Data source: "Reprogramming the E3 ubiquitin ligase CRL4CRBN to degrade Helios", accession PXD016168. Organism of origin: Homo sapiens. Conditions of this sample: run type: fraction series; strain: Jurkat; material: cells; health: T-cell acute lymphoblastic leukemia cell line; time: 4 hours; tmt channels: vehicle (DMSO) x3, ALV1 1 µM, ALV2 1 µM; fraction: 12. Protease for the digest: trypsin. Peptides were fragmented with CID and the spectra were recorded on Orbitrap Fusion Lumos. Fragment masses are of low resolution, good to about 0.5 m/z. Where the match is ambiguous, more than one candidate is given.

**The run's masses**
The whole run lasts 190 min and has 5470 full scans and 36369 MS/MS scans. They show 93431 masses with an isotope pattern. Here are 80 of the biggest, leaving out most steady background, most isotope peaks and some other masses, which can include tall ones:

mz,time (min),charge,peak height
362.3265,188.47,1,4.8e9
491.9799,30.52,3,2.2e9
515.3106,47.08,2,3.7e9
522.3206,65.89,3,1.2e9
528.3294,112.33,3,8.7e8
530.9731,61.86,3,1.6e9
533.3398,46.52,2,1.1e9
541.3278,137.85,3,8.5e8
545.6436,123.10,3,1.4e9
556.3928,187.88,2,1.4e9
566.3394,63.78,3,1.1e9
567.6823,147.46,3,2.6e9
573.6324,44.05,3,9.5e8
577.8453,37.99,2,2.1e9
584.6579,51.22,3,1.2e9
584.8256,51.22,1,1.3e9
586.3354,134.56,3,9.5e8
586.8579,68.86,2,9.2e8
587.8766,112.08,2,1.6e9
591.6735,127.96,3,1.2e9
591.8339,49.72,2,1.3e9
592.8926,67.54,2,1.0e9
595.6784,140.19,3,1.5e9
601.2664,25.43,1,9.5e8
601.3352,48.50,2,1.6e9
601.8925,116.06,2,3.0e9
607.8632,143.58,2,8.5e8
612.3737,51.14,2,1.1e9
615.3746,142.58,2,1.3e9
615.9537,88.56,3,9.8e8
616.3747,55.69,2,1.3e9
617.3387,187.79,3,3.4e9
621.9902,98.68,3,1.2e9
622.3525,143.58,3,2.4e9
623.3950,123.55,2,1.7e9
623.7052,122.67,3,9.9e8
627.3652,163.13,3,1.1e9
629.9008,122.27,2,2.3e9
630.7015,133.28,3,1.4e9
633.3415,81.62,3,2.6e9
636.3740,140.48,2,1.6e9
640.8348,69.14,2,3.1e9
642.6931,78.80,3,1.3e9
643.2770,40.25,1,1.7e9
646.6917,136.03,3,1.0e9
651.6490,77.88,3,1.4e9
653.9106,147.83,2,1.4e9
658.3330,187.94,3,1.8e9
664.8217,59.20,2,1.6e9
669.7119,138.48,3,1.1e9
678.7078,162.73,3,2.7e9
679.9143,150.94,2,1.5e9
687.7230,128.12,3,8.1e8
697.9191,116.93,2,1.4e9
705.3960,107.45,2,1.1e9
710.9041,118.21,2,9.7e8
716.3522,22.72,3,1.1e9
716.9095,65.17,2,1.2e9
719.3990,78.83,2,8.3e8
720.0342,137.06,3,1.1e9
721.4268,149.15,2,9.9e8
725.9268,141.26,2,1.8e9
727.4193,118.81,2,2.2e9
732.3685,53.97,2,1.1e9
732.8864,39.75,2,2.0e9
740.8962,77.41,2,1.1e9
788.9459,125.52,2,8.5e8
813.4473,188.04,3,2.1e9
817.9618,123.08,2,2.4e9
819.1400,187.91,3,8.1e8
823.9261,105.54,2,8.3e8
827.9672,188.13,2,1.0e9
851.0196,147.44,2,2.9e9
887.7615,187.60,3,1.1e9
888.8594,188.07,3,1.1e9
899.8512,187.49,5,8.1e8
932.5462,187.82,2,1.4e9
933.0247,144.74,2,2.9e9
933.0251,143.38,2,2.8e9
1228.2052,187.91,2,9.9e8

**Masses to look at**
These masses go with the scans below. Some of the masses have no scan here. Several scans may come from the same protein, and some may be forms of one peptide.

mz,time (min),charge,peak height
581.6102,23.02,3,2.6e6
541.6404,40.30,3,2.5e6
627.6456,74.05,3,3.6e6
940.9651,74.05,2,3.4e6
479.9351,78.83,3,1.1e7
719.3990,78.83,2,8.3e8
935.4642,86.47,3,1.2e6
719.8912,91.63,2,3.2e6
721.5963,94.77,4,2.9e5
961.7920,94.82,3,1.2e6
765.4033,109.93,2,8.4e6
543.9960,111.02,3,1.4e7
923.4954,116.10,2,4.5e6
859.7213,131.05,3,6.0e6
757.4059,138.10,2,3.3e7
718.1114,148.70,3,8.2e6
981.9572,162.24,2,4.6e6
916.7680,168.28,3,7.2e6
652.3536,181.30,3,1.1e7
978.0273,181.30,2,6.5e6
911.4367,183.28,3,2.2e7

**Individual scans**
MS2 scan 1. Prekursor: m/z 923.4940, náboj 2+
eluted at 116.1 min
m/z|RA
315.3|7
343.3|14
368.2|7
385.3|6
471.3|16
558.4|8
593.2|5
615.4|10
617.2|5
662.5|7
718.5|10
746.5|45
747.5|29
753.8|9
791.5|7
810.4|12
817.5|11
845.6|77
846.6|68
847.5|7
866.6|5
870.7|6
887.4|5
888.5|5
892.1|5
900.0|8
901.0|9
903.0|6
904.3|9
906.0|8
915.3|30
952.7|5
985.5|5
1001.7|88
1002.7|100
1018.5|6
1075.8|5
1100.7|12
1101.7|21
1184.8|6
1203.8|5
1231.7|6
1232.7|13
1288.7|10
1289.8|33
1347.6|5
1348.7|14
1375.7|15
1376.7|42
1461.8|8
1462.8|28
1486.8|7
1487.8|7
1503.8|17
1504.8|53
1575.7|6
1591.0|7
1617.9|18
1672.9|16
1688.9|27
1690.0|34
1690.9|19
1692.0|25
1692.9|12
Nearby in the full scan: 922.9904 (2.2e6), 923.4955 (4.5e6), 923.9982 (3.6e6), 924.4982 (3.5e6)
Proposed sequence: [+229.1629]-LQSGMVPNQYNPLR, 0.99
From: Neurogenic locus notch homolog protein 1 (NOTCH1, P46531)
What each peak is: [(315.3, "a1"), (343.3, "b1"), (368.2, "y3-NH3"), (385.3, "y3"), (471.3, "b2"), (558.4, "b3"), (615.4, "b4"), (662.5, "y5"), (718.5, "a5"), (746.5, "b5"), (817.5, "a6"), (845.6, "b6"), (887.4, "y7-NH3"), (904.3, "y7"), (1001.7, "y8"), (1100.7, "y9"), (1184.8, "b9"), (1231.7, "y10"), (1288.7, "y11"), (1347.6, "b10"), (1375.7, "y12"), (1461.8, "b11"), (1486.8, "y13-NH3"), (1487.8, "y13-NH3 M+1"), (1503.8, "y13")]

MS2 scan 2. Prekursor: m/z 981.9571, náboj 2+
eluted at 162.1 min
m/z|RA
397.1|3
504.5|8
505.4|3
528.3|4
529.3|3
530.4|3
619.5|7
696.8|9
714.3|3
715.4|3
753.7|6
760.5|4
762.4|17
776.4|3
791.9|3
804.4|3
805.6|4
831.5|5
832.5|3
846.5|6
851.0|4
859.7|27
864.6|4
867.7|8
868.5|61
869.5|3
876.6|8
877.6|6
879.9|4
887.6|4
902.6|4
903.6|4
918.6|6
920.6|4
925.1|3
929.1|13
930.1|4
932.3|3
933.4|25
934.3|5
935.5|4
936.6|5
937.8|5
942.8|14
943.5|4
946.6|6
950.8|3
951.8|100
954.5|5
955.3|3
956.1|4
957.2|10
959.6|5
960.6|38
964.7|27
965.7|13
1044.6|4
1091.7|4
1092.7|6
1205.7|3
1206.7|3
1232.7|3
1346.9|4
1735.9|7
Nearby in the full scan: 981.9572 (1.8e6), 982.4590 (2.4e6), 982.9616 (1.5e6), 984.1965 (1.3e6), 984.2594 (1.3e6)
Proposed sequence: no confident match

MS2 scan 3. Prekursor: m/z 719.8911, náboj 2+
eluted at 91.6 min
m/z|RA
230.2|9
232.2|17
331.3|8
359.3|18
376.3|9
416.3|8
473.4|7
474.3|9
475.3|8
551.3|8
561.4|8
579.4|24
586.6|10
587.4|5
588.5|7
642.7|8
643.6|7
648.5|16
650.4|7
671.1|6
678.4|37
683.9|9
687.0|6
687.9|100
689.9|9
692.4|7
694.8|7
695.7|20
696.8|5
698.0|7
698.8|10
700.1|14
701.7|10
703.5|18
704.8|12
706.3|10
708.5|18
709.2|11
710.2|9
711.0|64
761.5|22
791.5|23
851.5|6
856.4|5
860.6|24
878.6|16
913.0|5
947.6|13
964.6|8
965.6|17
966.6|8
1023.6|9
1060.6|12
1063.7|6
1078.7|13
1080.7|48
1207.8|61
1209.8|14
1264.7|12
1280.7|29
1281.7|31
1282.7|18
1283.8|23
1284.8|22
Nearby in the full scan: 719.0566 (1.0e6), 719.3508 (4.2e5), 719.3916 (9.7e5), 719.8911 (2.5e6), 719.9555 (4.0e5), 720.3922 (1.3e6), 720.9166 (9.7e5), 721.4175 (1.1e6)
Proposed sequence: [+229.1629]-Q[+0.9840]GYVLSSIEGR, 0.99
From: Mitotic checkpoint protein BUB3 (BUB3, O43684)
What each peak is: [(232.2, "y2"), (331.3, "a1"), (359.3, "b1"), (416.3, "b2"), (474.3, "y4"), (551.3, "a3"), (579.4, "b3"), (648.5, "y6"), (650.4, "a4"), (678.4, "b4"), (711.0, "precursor-H2O++"), (761.5, "y7"), (791.5, "b5"), (860.6, "y8"), (878.6, "b6"), (947.6, "b7-H2O"), (965.6, "b7"), (966.6, "b7 M+1"), (1023.6, "y9"), (1060.6, "b8-H2O"), (1063.7, "y10-NH3"), (1078.7, "b8"), (1080.7, "y10"), (1207.8, "b9"), (1264.7, "b10")]

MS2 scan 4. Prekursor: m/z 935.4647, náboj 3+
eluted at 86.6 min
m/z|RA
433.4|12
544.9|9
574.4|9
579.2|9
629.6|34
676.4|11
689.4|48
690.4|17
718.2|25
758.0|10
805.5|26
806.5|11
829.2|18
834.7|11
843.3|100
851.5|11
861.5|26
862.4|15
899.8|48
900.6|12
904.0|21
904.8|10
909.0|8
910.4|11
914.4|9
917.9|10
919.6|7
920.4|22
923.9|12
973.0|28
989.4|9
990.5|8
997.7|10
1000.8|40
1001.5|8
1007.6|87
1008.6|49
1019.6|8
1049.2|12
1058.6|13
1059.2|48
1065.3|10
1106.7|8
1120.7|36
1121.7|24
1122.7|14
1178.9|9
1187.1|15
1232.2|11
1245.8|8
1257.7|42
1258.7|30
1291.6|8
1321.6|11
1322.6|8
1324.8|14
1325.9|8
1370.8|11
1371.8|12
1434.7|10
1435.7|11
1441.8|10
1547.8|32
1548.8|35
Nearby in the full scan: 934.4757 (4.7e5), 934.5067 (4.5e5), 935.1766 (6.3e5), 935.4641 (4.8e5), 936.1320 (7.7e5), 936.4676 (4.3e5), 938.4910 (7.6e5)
Proposed sequence: [+229.1629]-IAC[+57.0215]N[+0.9840]GDASSSQIIHISDENEGK[+229.1629], 0.98
From: ATPase family AAA domain-containing protein 2 (ATAD2, Q6PL18)
What each peak is: [(433.4, "y2"), (574.4, "b3"), (629.6, "y9++"), (676.4, "y4"), (689.4, "b4"), (690.4, "b4 M+1"), (718.2, "b12++"), (805.5, "y5"), (843.3, "b14++"), (861.5, "b6"), (862.4, "b6 M+1"), (899.8, "b15++"), (920.4, "y6"), (973.0, "y16++"), (1000.8, "b17++"), (1001.5, "b8-H2O"), (1007.6, "y7"), (1008.6, "y7 M+1"), (1019.6, "b8"), (1058.6, "y18++"), (1065.3, "b18++"), (1106.7, "b9"), (1120.7, "y8"), (1121.7, "y8 M+1"), (1257.7, "y9"), (1258.7, "y9 M+1"), (1321.6, "b11"), (1322.6, "b11 M+1"), (1370.8, "y10"), (1371.8, "y10 M+1"), (1434.7, "b12"), (1435.7, "b12 M+1"), (1547.8, "b13"), (1548.8, "b13 M+1")]

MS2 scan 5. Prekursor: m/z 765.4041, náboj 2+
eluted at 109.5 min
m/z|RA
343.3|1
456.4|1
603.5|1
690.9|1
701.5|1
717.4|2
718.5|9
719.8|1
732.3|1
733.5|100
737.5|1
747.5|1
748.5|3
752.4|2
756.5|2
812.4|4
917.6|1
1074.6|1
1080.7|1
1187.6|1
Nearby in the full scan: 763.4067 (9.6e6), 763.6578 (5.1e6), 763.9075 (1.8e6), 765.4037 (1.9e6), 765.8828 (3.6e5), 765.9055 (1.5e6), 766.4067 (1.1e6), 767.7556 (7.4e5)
Proposed sequence: [+229.1629]-LLFDQAYQM[+15.9949]R, 0.90
From: ATPase family AAA domain-containing protein 2 (ATAD2, Q6PL18)
What each peak is: [(343.3, "b1"), (456.4, "b2"), (603.5, "b3"), (718.5, "b4"), (812.4, "y6"), (917.6, "b6"), (1080.7, "b7")]

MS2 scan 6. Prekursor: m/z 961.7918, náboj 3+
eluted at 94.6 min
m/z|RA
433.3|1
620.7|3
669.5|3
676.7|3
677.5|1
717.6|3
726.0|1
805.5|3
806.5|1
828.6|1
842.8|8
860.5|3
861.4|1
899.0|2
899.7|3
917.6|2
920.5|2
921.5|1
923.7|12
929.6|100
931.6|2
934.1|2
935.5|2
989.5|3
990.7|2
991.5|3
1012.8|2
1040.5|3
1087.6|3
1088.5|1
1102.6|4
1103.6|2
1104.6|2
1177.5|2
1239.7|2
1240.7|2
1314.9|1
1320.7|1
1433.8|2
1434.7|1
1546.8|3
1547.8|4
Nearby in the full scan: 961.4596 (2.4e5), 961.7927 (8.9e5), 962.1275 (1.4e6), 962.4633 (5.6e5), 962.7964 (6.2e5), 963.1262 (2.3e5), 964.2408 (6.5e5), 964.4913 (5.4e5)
Against scan 4, this peptide measures about 78.98 Da heavier. The peaks in common include that scan's b14++, y2, y5 and y6.
Proposed sequence: [+229.1629]-IAC[+57.0215]NGDASSSQIIHIS[+79.9663]DENEGK[+229.1629], 0.98
From: ATPase family AAA domain-containing protein 2 (ATAD2, Q6PL18)
What each peak is: [(433.3, "y2"), (620.7, "y9-H3PO4++"), (717.6, "b12++"), (805.5, "y5"), (806.5, "y5 M+1"), (842.8, "b14++"), (860.5, "b6"), (861.4, "b6 M+1"), (920.5, "y6"), (921.5, "y6 M+1"), (929.6, "precursor-H3PO4+++"), (931.6, "b7"), (989.5, "y7-H3PO4"), (990.7, "y7-H3PO4 M+1"), (1102.6, "y8-H3PO4"), (1103.6, "y8-H3PO4 M+1"), (1239.7, "y9-H3PO4"), (1320.7, "b11"), (1433.8, "b12"), (1434.7, "b12 M+1"), (1546.8, "b13")]

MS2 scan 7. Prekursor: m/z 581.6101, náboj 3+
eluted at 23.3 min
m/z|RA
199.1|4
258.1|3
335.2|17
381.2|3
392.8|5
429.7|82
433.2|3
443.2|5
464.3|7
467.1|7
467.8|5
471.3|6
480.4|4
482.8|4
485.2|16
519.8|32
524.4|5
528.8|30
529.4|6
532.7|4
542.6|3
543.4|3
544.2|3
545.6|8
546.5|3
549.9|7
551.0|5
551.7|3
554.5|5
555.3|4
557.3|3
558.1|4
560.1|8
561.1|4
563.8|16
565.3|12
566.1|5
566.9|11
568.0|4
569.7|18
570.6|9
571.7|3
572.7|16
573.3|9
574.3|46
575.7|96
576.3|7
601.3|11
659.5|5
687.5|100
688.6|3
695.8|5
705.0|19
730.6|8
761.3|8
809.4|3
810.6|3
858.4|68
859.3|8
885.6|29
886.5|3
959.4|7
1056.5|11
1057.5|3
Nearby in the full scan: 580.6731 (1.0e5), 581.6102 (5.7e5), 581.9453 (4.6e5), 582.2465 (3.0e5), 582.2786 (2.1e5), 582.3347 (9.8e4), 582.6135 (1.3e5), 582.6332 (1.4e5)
Proposed sequence: [+229.1629]-GASELPTPC[+57.0215]HEC[+57.0215]R, 0.99
From: Diphthine methyltransferase (DPH7, Q9BTV6)
What each peak is: [(335.2, "y2"), (381.2, "y5++"), (392.8, "b6++"), (429.7, "y6++"), (464.3, "y3"), (519.8, "y8-H2O++"), (528.8, "y8++"), (574.3, "b4"), (575.7, "precursor-H2O+++"), (601.3, "y4"), (687.5, "b5"), (688.6, "b5 M+1"), (705.0, "b11++"), (761.3, "y5"), (858.4, "y6"), (859.3, "y6 M+1"), (885.6, "b7"), (886.5, "b7 M+1"), (959.4, "y7"), (1056.5, "y8"), (1057.5, "y8 M+1")]

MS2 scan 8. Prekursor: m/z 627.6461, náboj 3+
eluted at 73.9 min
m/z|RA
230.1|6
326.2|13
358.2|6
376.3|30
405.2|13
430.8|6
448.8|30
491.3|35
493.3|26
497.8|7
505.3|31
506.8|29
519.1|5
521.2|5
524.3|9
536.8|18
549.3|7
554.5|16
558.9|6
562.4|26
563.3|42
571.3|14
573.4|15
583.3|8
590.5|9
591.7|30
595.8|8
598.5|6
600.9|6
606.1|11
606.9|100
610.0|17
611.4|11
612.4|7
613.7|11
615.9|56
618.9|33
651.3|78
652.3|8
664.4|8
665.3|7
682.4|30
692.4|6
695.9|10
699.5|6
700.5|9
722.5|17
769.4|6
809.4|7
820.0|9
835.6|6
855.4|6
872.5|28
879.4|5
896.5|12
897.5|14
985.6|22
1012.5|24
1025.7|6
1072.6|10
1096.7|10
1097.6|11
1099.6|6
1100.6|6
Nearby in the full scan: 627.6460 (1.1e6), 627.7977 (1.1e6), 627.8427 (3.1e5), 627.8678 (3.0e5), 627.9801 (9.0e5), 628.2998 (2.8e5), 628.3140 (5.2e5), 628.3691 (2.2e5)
Proposed sequence: NQGSELSGVISSAC[+57.0215]DK[+229.1629], 0.99
From: Mitotic checkpoint serine/threonine-protein kinase BUB1 (BUB1, O43683)
What each peak is: [(326.2, "y3++"), (376.3, "y1"), (405.2, "y5++"), (448.8, "y6++"), (491.3, "y2"), (493.3, "b10++"), (505.3, "y7++"), (536.8, "b11++"), (583.3, "y9++"), (606.9, "b13-H2O++"), (615.9, "b13++"), (651.3, "y3"), (652.3, "y3 M+1"), (695.9, "b14++"), (722.5, "y4"), (809.4, "y5"), (820.0, "y14++"), (855.4, "b9-NH3"), (872.5, "b9"), (879.4, "y6-NH3"), (896.5, "y6"), (985.6, "b10"), (1072.6, "b11")]

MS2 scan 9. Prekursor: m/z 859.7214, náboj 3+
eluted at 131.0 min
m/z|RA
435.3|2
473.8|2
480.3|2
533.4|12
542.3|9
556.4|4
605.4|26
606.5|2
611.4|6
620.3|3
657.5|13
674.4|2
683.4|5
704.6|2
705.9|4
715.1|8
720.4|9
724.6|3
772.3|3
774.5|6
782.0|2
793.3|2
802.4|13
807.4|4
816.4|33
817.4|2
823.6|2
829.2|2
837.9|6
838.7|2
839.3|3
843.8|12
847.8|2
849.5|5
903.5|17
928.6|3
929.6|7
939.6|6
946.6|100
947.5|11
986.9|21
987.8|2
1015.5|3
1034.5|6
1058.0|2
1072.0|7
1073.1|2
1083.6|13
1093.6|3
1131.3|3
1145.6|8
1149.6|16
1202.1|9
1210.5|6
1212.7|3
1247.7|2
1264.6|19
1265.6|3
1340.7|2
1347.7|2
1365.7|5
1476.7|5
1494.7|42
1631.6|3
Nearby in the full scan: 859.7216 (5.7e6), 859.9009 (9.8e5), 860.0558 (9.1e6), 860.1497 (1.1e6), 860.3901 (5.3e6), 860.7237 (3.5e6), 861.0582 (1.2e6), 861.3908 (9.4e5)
Proposed sequence: [+229.1629]-SYMYEMDDTEHPEDGIFIR, 0.99
From: Mitotic checkpoint protein BUB3 (BUB3, O43684)
What each peak is: [(435.3, "y3"), (473.8, "y8++"), (480.3, "b2"), (533.4, "y9-H2O++"), (542.3, "y9++"), (605.4, "y5"), (606.5, "y5 M+1"), (611.4, "b3"), (657.5, "y11++"), (674.4, "b9-H2O++"), (683.4, "b9++"), (705.9, "y12-H2O++"), (715.1, "y12++"), (720.4, "y6"), (774.5, "b4"), (807.4, "b11-H2O++"), (816.4, "b11++"), (837.9, "y14++"), (849.5, "y7"), (903.5, "b5"), (928.6, "y8-H2O"), (946.6, "y8"), (947.5, "y8 M+1"), (986.9, "b14++"), (1015.5, "b15++"), (1034.5, "b6"), (1072.0, "b16++"), (1083.6, "y9"), (1131.3, "y18++"), (1145.6, "b17++"), (1149.6, "b7"), (1202.1, "b18++"), (1212.7, "y10"), (1264.6, "b8"), (1265.6, "b8 M+1"), (1365.7, "b9"), (1476.7, "b10-H2O"), (1494.7, "b10"), (1631.6, "b11")]

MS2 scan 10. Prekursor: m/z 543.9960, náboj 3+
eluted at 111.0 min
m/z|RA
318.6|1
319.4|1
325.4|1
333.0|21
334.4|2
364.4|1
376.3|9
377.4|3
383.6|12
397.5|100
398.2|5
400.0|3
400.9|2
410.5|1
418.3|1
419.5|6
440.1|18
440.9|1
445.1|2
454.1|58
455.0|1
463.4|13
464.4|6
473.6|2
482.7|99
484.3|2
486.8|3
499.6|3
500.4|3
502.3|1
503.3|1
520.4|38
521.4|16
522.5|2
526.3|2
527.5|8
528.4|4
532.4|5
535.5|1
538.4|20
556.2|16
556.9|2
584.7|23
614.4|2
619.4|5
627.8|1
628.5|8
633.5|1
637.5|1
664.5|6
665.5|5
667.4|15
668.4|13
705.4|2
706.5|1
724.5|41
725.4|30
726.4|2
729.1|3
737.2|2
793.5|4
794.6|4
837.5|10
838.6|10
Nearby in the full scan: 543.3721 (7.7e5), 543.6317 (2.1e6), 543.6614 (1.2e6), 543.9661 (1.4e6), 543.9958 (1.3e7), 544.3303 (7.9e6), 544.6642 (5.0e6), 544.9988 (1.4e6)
Proposed sequence: [+229.1629]-LLAHEIGFGSK[+229.1629], 0.99
From: Parkinson disease protein 7 (PARK7, Q99497)
What each peak is: [(333.0, "b4++"), (376.3, "y1"), (377.4, "y1 M+1"), (397.5, "b5++"), (419.5, "y6++"), (454.1, "b6++"), (463.4, "y2"), (482.7, "b7++"), (520.4, "y3"), (521.4, "y3 M+1"), (527.5, "b3"), (528.4, "b3 M+1"), (538.4, "precursor-H2O+++"), (556.2, "b8++"), (584.7, "b9++"), (664.5, "b4"), (667.4, "y4"), (724.5, "y5"), (793.5, "b5"), (837.5, "y6")]

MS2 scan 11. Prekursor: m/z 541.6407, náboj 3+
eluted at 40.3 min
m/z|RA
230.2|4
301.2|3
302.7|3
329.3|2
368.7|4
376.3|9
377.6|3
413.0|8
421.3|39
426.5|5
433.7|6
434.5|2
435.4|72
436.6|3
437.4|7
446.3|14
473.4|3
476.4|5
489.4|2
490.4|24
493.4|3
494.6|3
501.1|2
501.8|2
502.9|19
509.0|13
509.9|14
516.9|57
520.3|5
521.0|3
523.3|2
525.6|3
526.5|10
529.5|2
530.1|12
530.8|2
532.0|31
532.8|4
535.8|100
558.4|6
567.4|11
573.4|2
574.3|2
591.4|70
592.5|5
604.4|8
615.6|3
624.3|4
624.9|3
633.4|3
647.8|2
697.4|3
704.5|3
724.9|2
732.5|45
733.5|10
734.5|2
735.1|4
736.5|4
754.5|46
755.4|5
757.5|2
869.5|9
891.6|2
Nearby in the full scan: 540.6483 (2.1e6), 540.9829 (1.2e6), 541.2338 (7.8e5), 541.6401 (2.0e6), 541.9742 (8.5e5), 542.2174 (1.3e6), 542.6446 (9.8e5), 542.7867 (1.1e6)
Proposed sequence: [+229.1629]-VFQQHYTNK[+229.1629], 0.99
From: Mitotic checkpoint serine/threonine-protein kinase BUB1 (BUB1, O43683)
What each peak is: [(301.2, "a1"), (329.3, "b1"), (376.3, "y1"), (435.4, "b5++"), (446.3, "y5++"), (473.4, "y2-NH3"), (476.4, "b2"), (490.4, "y2"), (516.9, "b6++"), (535.8, "precursor-H2O+++"), (567.4, "b7++"), (591.4, "y3"), (592.5, "y3 M+1"), (604.4, "b3"), (732.5, "b4"), (733.5, "b4 M+1"), (736.5, "y4-H2O"), (754.5, "y4"), (755.4, "y4 M+1"), (869.5, "b5"), (891.6, "y5")]

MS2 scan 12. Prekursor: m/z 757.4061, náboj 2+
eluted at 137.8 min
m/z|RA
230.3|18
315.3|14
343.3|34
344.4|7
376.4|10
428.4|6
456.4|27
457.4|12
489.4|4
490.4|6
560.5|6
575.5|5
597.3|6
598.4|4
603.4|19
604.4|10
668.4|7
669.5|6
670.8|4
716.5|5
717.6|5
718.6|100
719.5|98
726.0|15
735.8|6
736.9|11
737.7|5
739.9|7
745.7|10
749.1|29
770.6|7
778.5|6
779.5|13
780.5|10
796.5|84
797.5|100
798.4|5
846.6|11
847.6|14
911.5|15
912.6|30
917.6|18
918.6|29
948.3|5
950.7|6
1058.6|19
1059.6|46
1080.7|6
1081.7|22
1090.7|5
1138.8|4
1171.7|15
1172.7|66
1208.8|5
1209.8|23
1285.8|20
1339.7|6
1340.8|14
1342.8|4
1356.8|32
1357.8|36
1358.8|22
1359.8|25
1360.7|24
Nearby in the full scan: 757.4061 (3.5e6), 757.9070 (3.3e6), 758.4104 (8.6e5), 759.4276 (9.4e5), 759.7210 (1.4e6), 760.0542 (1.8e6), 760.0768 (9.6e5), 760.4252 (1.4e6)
Compared with scan 5, this peptide measures about 16.00 Da lighter. Recurring here: that scan's b1, b2, b3, b4, b6 and b7. Moved by the same mass: scan 5's y6 to 796.5.
Proposed sequence: [+229.1629]-LLFDQAYQMR, 0.99
From: ATPase family AAA domain-containing protein 2 (ATAD2, Q6PL18)
What each peak is: [(315.3, "a1"), (343.3, "b1"), (428.4, "a2"), (456.4, "b2"), (457.4, "b2 M+1"), (575.5, "a3"), (597.3, "y4"), (603.4, "b3"), (668.4, "y5"), (718.6, "b4"), (778.5, "y6-H2O"), (779.5, "y6-NH3"), (796.5, "y6"), (846.6, "b5"), (911.5, "y7"), (917.6, "b6"), (1058.6, "y8"), (1080.7, "b7"), (1171.7, "y9"), (1208.8, "b8"), (1339.7, "b9")]

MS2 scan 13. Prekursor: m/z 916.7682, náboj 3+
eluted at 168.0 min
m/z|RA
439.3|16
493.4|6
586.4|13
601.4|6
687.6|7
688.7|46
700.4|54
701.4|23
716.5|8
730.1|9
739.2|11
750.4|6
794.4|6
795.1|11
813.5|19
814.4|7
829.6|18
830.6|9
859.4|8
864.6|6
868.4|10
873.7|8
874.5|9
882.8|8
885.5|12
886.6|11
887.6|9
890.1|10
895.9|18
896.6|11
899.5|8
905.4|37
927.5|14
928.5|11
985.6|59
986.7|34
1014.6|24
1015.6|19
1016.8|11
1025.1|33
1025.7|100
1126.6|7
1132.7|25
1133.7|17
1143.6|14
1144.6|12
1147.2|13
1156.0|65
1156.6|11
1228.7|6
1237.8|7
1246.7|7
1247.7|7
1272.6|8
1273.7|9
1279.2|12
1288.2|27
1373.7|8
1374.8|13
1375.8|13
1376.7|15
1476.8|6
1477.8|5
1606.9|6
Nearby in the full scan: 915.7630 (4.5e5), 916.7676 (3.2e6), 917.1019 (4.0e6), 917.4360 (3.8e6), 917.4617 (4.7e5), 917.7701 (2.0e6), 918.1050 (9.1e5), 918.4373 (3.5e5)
Proposed sequence: [+229.1629]-ELEDLGVFNETEESNLNM[+15.9949]YTR, 0.99
From: ATPase family AAA domain-containing protein 2 (ATAD2, Q6PL18)
What each peak is: [(439.3, "y3"), (493.4, "b7++"), (586.4, "y4"), (601.4, "b3"), (687.6, "y11++"), (688.7, "b10++"), (700.4, "y5"), (701.4, "y5 M+1"), (716.5, "b4"), (730.1, "b11-H2O++"), (739.2, "b11++"), (794.4, "b12-H2O++"), (813.5, "y6"), (814.4, "y6 M+1"), (829.6, "b5"), (830.6, "b5 M+1"), (873.7, "y14-H2O++"), (882.8, "y14++"), (927.5, "y7"), (985.6, "b7"), (986.7, "b7 M+1"), (1014.6, "y8"), (1015.6, "y8 M+1"), (1025.1, "b16++"), (1126.6, "y9-NH3"), (1132.7, "b8"), (1133.7, "b8 M+1"), (1143.6, "y9"), (1144.6, "y9 M+1"), (1156.0, "b18++"), (1246.7, "b9"), (1247.7, "b9 M+1"), (1272.6, "y10"), (1373.7, "y11"), (1476.8, "b11"), (1477.8, "b11 M+1")]

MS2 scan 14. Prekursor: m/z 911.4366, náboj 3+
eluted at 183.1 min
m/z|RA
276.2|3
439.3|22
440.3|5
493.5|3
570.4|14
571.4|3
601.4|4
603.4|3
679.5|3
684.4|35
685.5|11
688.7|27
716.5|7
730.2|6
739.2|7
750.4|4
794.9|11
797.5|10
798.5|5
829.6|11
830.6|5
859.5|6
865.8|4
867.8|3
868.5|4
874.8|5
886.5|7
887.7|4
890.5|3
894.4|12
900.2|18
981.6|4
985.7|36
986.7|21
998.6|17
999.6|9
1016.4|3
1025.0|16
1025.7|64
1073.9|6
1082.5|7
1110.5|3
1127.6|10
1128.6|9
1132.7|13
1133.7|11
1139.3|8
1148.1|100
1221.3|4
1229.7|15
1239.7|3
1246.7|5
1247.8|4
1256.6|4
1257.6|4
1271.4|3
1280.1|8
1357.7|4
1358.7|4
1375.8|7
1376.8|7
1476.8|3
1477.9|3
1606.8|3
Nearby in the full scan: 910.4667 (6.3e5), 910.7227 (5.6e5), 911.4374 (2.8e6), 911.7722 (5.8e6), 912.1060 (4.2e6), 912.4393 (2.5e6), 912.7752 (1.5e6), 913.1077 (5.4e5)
Compared with scan 13, this peptide measures about 15.99 Da lighter. Shared peaks include that scan's b7, b8, b9, b10++, b11, b11++, b16++ and y3. Moved by the same mass: that scan's y4 to 570.4, y5 to 684.4, y6 to 797.5, y8 to 998.6, y9 to 1127.6.
Proposed sequence: [+229.1629]-ELEDLGVFNETEESNLNMYTR, 0.99
From: ATPase family AAA domain-containing protein 2 (ATAD2, Q6PL18)
What each peak is: [(276.2, "y2"), (439.3, "y3"), (440.3, "y3 M+1"), (570.4, "y4"), (571.4, "y4 M+1"), (601.4, "b3"), (684.4, "y5"), (685.5, "y5 M+1"), (688.7, "b10++"), (716.5, "b4"), (739.2, "b11++"), (797.5, "y6"), (798.5, "y6 M+1"), (829.6, "b5"), (830.6, "b5 M+1"), (886.5, "b6"), (887.7, "b6 M+1"), (894.4, "y7-NH3"), (981.6, "y8-NH3"), (985.7, "b7"), (986.7, "b7 M+1"), (998.6, "y8"), (999.6, "y8 M+1"), (1025.0, "b16++"), (1110.5, "y9-NH3"), (1127.6, "y9"), (1128.6, "y9 M+1"), (1132.7, "b8"), (1133.7, "b8 M+1"), (1239.7, "y10-NH3"), (1246.7, "b9"), (1247.8, "b9 M+1"), (1256.6, "y10"), (1257.6, "y10 M+1"), (1357.7, "y11"), (1375.8, "b10"), (1376.8, "b10 M+1"), (1476.8, "b11"), (1477.9, "b11 M+1")]

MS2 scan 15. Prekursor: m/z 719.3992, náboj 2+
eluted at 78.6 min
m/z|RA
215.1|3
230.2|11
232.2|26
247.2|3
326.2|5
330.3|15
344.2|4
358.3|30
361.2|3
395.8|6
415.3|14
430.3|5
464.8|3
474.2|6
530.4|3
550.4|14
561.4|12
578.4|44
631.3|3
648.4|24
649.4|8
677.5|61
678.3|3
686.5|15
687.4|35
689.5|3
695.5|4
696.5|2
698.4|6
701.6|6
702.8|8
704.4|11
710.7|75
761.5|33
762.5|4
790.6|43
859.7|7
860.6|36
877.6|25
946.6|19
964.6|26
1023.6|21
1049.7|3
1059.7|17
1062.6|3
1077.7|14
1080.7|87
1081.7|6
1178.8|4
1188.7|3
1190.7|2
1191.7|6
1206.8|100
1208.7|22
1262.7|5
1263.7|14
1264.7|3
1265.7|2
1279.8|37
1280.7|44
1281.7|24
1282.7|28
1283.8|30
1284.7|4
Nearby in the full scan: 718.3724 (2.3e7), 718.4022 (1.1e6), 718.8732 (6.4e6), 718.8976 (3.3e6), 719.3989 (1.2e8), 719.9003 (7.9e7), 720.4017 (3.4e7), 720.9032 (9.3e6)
Relative to scan 3, the neutral mass is about 0.98 Da lighter. Shared peaks include scan 3's y2, y6, y7, y8, y9 and y10.
Proposed sequence: [+229.1629]-QGYVLSSIEGR, 0.99
From: Mitotic checkpoint protein BUB3 (BUB3, O43684)
What each peak is: [(215.1, "y2-NH3"), (232.2, "y2"), (330.3, "a1"), (344.2, "y3-NH3"), (358.3, "b1"), (361.2, "y3"), (415.3, "b2"), (550.4, "a3"), (561.4, "y5 or b3-NH3"), (578.4, "b3"), (631.3, "y6-NH3"), (648.4, "y6"), (649.4, "y6 M+1"), (677.5, "b4"), (678.3, "b4 M+1"), (710.7, "precursor-H2O++"), (761.5, "y7"), (762.5, "y7 M+1"), (790.6, "b5"), (859.7, "b6-H2O"), (860.6, "y8"), (877.6, "b6"), (946.6, "b7-H2O"), (964.6, "b7"), (1023.6, "y9"), (1049.7, "a8"), (1059.7, "b8-H2O"), (1062.6, "y10-H2O"), (1077.7, "b8"), (1080.7, "y10"), (1081.7, "y10 M+1"), (1178.8, "a9"), (1188.7, "b9-H2O"), (1206.8, "b9"), (1263.7, "b10"), (1264.7, "b10 M+1")]

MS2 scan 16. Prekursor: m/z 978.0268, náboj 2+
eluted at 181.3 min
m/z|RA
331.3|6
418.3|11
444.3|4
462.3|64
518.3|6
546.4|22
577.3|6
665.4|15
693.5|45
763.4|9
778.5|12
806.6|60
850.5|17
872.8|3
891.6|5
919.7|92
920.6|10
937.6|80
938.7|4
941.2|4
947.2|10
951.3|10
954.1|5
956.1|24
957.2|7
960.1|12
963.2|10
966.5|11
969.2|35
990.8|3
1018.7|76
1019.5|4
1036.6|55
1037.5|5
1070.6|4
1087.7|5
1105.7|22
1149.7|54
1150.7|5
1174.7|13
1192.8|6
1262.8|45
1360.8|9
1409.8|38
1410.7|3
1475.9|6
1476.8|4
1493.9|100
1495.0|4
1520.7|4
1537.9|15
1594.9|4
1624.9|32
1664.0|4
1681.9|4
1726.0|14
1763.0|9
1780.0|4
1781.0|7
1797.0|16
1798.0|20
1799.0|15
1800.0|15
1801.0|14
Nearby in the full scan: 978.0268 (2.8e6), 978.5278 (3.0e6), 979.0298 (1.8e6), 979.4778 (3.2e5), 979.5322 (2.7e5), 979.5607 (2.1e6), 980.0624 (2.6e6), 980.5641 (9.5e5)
Proposed sequence: [+229.1629]-TSQFLLVSSWDTSVR, 0.99
From: Mitotic checkpoint protein BUB3 (BUB3, O43684)
What each peak is: [(331.3, "b1"), (418.3, "b2"), (444.3, "y4-H2O"), (462.3, "y4"), (518.3, "a3"), (546.4, "b3"), (577.3, "y5"), (665.4, "a4"), (693.5, "b4"), (763.4, "y6"), (778.5, "a5"), (806.6, "b5"), (850.5, "y7"), (891.6, "a6"), (919.7, "b6"), (920.6, "b6 M+1"), (937.6, "y8"), (938.7, "y8 M+1"), (969.2, "precursor-H2O++"), (1018.7, "b7"), (1036.6, "y9"), (1037.5, "y9 M+1"), (1087.7, "b8-H2O"), (1105.7, "b8"), (1149.7, "y10"), (1150.7, "y10 M+1"), (1174.7, "b9-H2O"), (1192.8, "b9"), (1262.8, "y11"), (1360.8, "b10-H2O"), (1409.8, "y12"), (1410.7, "y12 M+1"), (1475.9, "b11-H2O"), (1493.9, "b11"), (1495.0, "b11 M+1"), (1537.9, "y13"), (1594.9, "b12"), (1624.9, "y14"), (1664.0, "b13-H2O"), (1681.9, "b13"), (1763.0, "b14-H2O"), (1781.0, "b14")]

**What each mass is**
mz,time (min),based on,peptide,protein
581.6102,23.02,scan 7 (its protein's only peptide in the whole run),[+229.1629]-GASELPTPC[+57.0215]HEC[+57.0215]R,DPH7 (rests on one peptide)
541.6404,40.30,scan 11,[+229.1629]-VFQQHYTNK[+229.1629],BUB1
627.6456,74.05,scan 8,NQGSELSGVISSAC[+57.0215]DK[+229.1629],BUB1
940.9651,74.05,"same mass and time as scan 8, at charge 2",NQGSELSGVISSAC[+57.0215]DK[+229.1629],BUB1
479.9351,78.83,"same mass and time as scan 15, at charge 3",[+229.1629]-QGYVLSSIEGR,BUB3
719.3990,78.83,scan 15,[+229.1629]-QGYVLSSIEGR,BUB3
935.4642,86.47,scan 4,[+229.1629]-IAC[+57.0215]N[+0.9840]GDASSSQIIHISDENEGK[+229.1629],ATAD2
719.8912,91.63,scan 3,[+229.1629]-Q[+0.9840]GYVLSSIEGR,BUB3
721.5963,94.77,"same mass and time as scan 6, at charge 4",[+229.1629]-IAC[+57.0215]NGDASSSQIIHIS[+79.9663]DENEGK[+229.1629],ATAD2
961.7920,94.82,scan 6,[+229.1629]-IAC[+57.0215]NGDASSSQIIHIS[+79.9663]DENEGK[+229.1629],ATAD2
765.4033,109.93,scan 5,[+229.1629]-LLFDQAYQM[+15.9949]R,ATAD2
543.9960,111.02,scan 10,[+229.1629]-LLAHEIGFGSK[+229.1629],PARK7
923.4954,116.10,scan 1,[+229.1629]-LQSGMVPNQYNPLR,NOTCH1
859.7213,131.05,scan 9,[+229.1629]-SYMYEMDDTEHPEDGIFIR,BUB3
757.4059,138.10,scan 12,[+229.1629]-LLFDQAYQMR,ATAD2
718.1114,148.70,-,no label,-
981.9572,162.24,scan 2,no label,-
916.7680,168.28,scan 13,[+229.1629]-ELEDLGVFNETEESNLNM[+15.9949]YTR,ATAD2
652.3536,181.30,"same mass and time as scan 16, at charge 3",[+229.1629]-TSQFLLVSSWDTSVR,BUB3
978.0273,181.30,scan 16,[+229.1629]-TSQFLLVSSWDTSVR,BUB3
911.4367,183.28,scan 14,[+229.1629]-ELEDLGVFNETEESNLNMYTR,ATAD2

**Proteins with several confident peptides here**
- Scans 3, 9, 15 and 16: 3 peptides of Mitotic checkpoint protein BUB3 (BUB3, O43684). These scans cover residues 26-40, 192-202 and 296-314 of its 328 residues.
- Scans 4, 5, 6, 12, 13 and 14: 3 peptides of ATPase family AAA domain-containing protein 2 (ATAD2, Q6PL18). These scans cover residues 201-221, 515-524 and 1268-1289 of its 1390 residues.
- Scans 8 and 11: 2 peptides of Mitotic checkpoint serine/threonine-protein kinase BUB1 (BUB1, O43683). These scans cover residues 188-203 and 1057-1065 of its 1085 residues.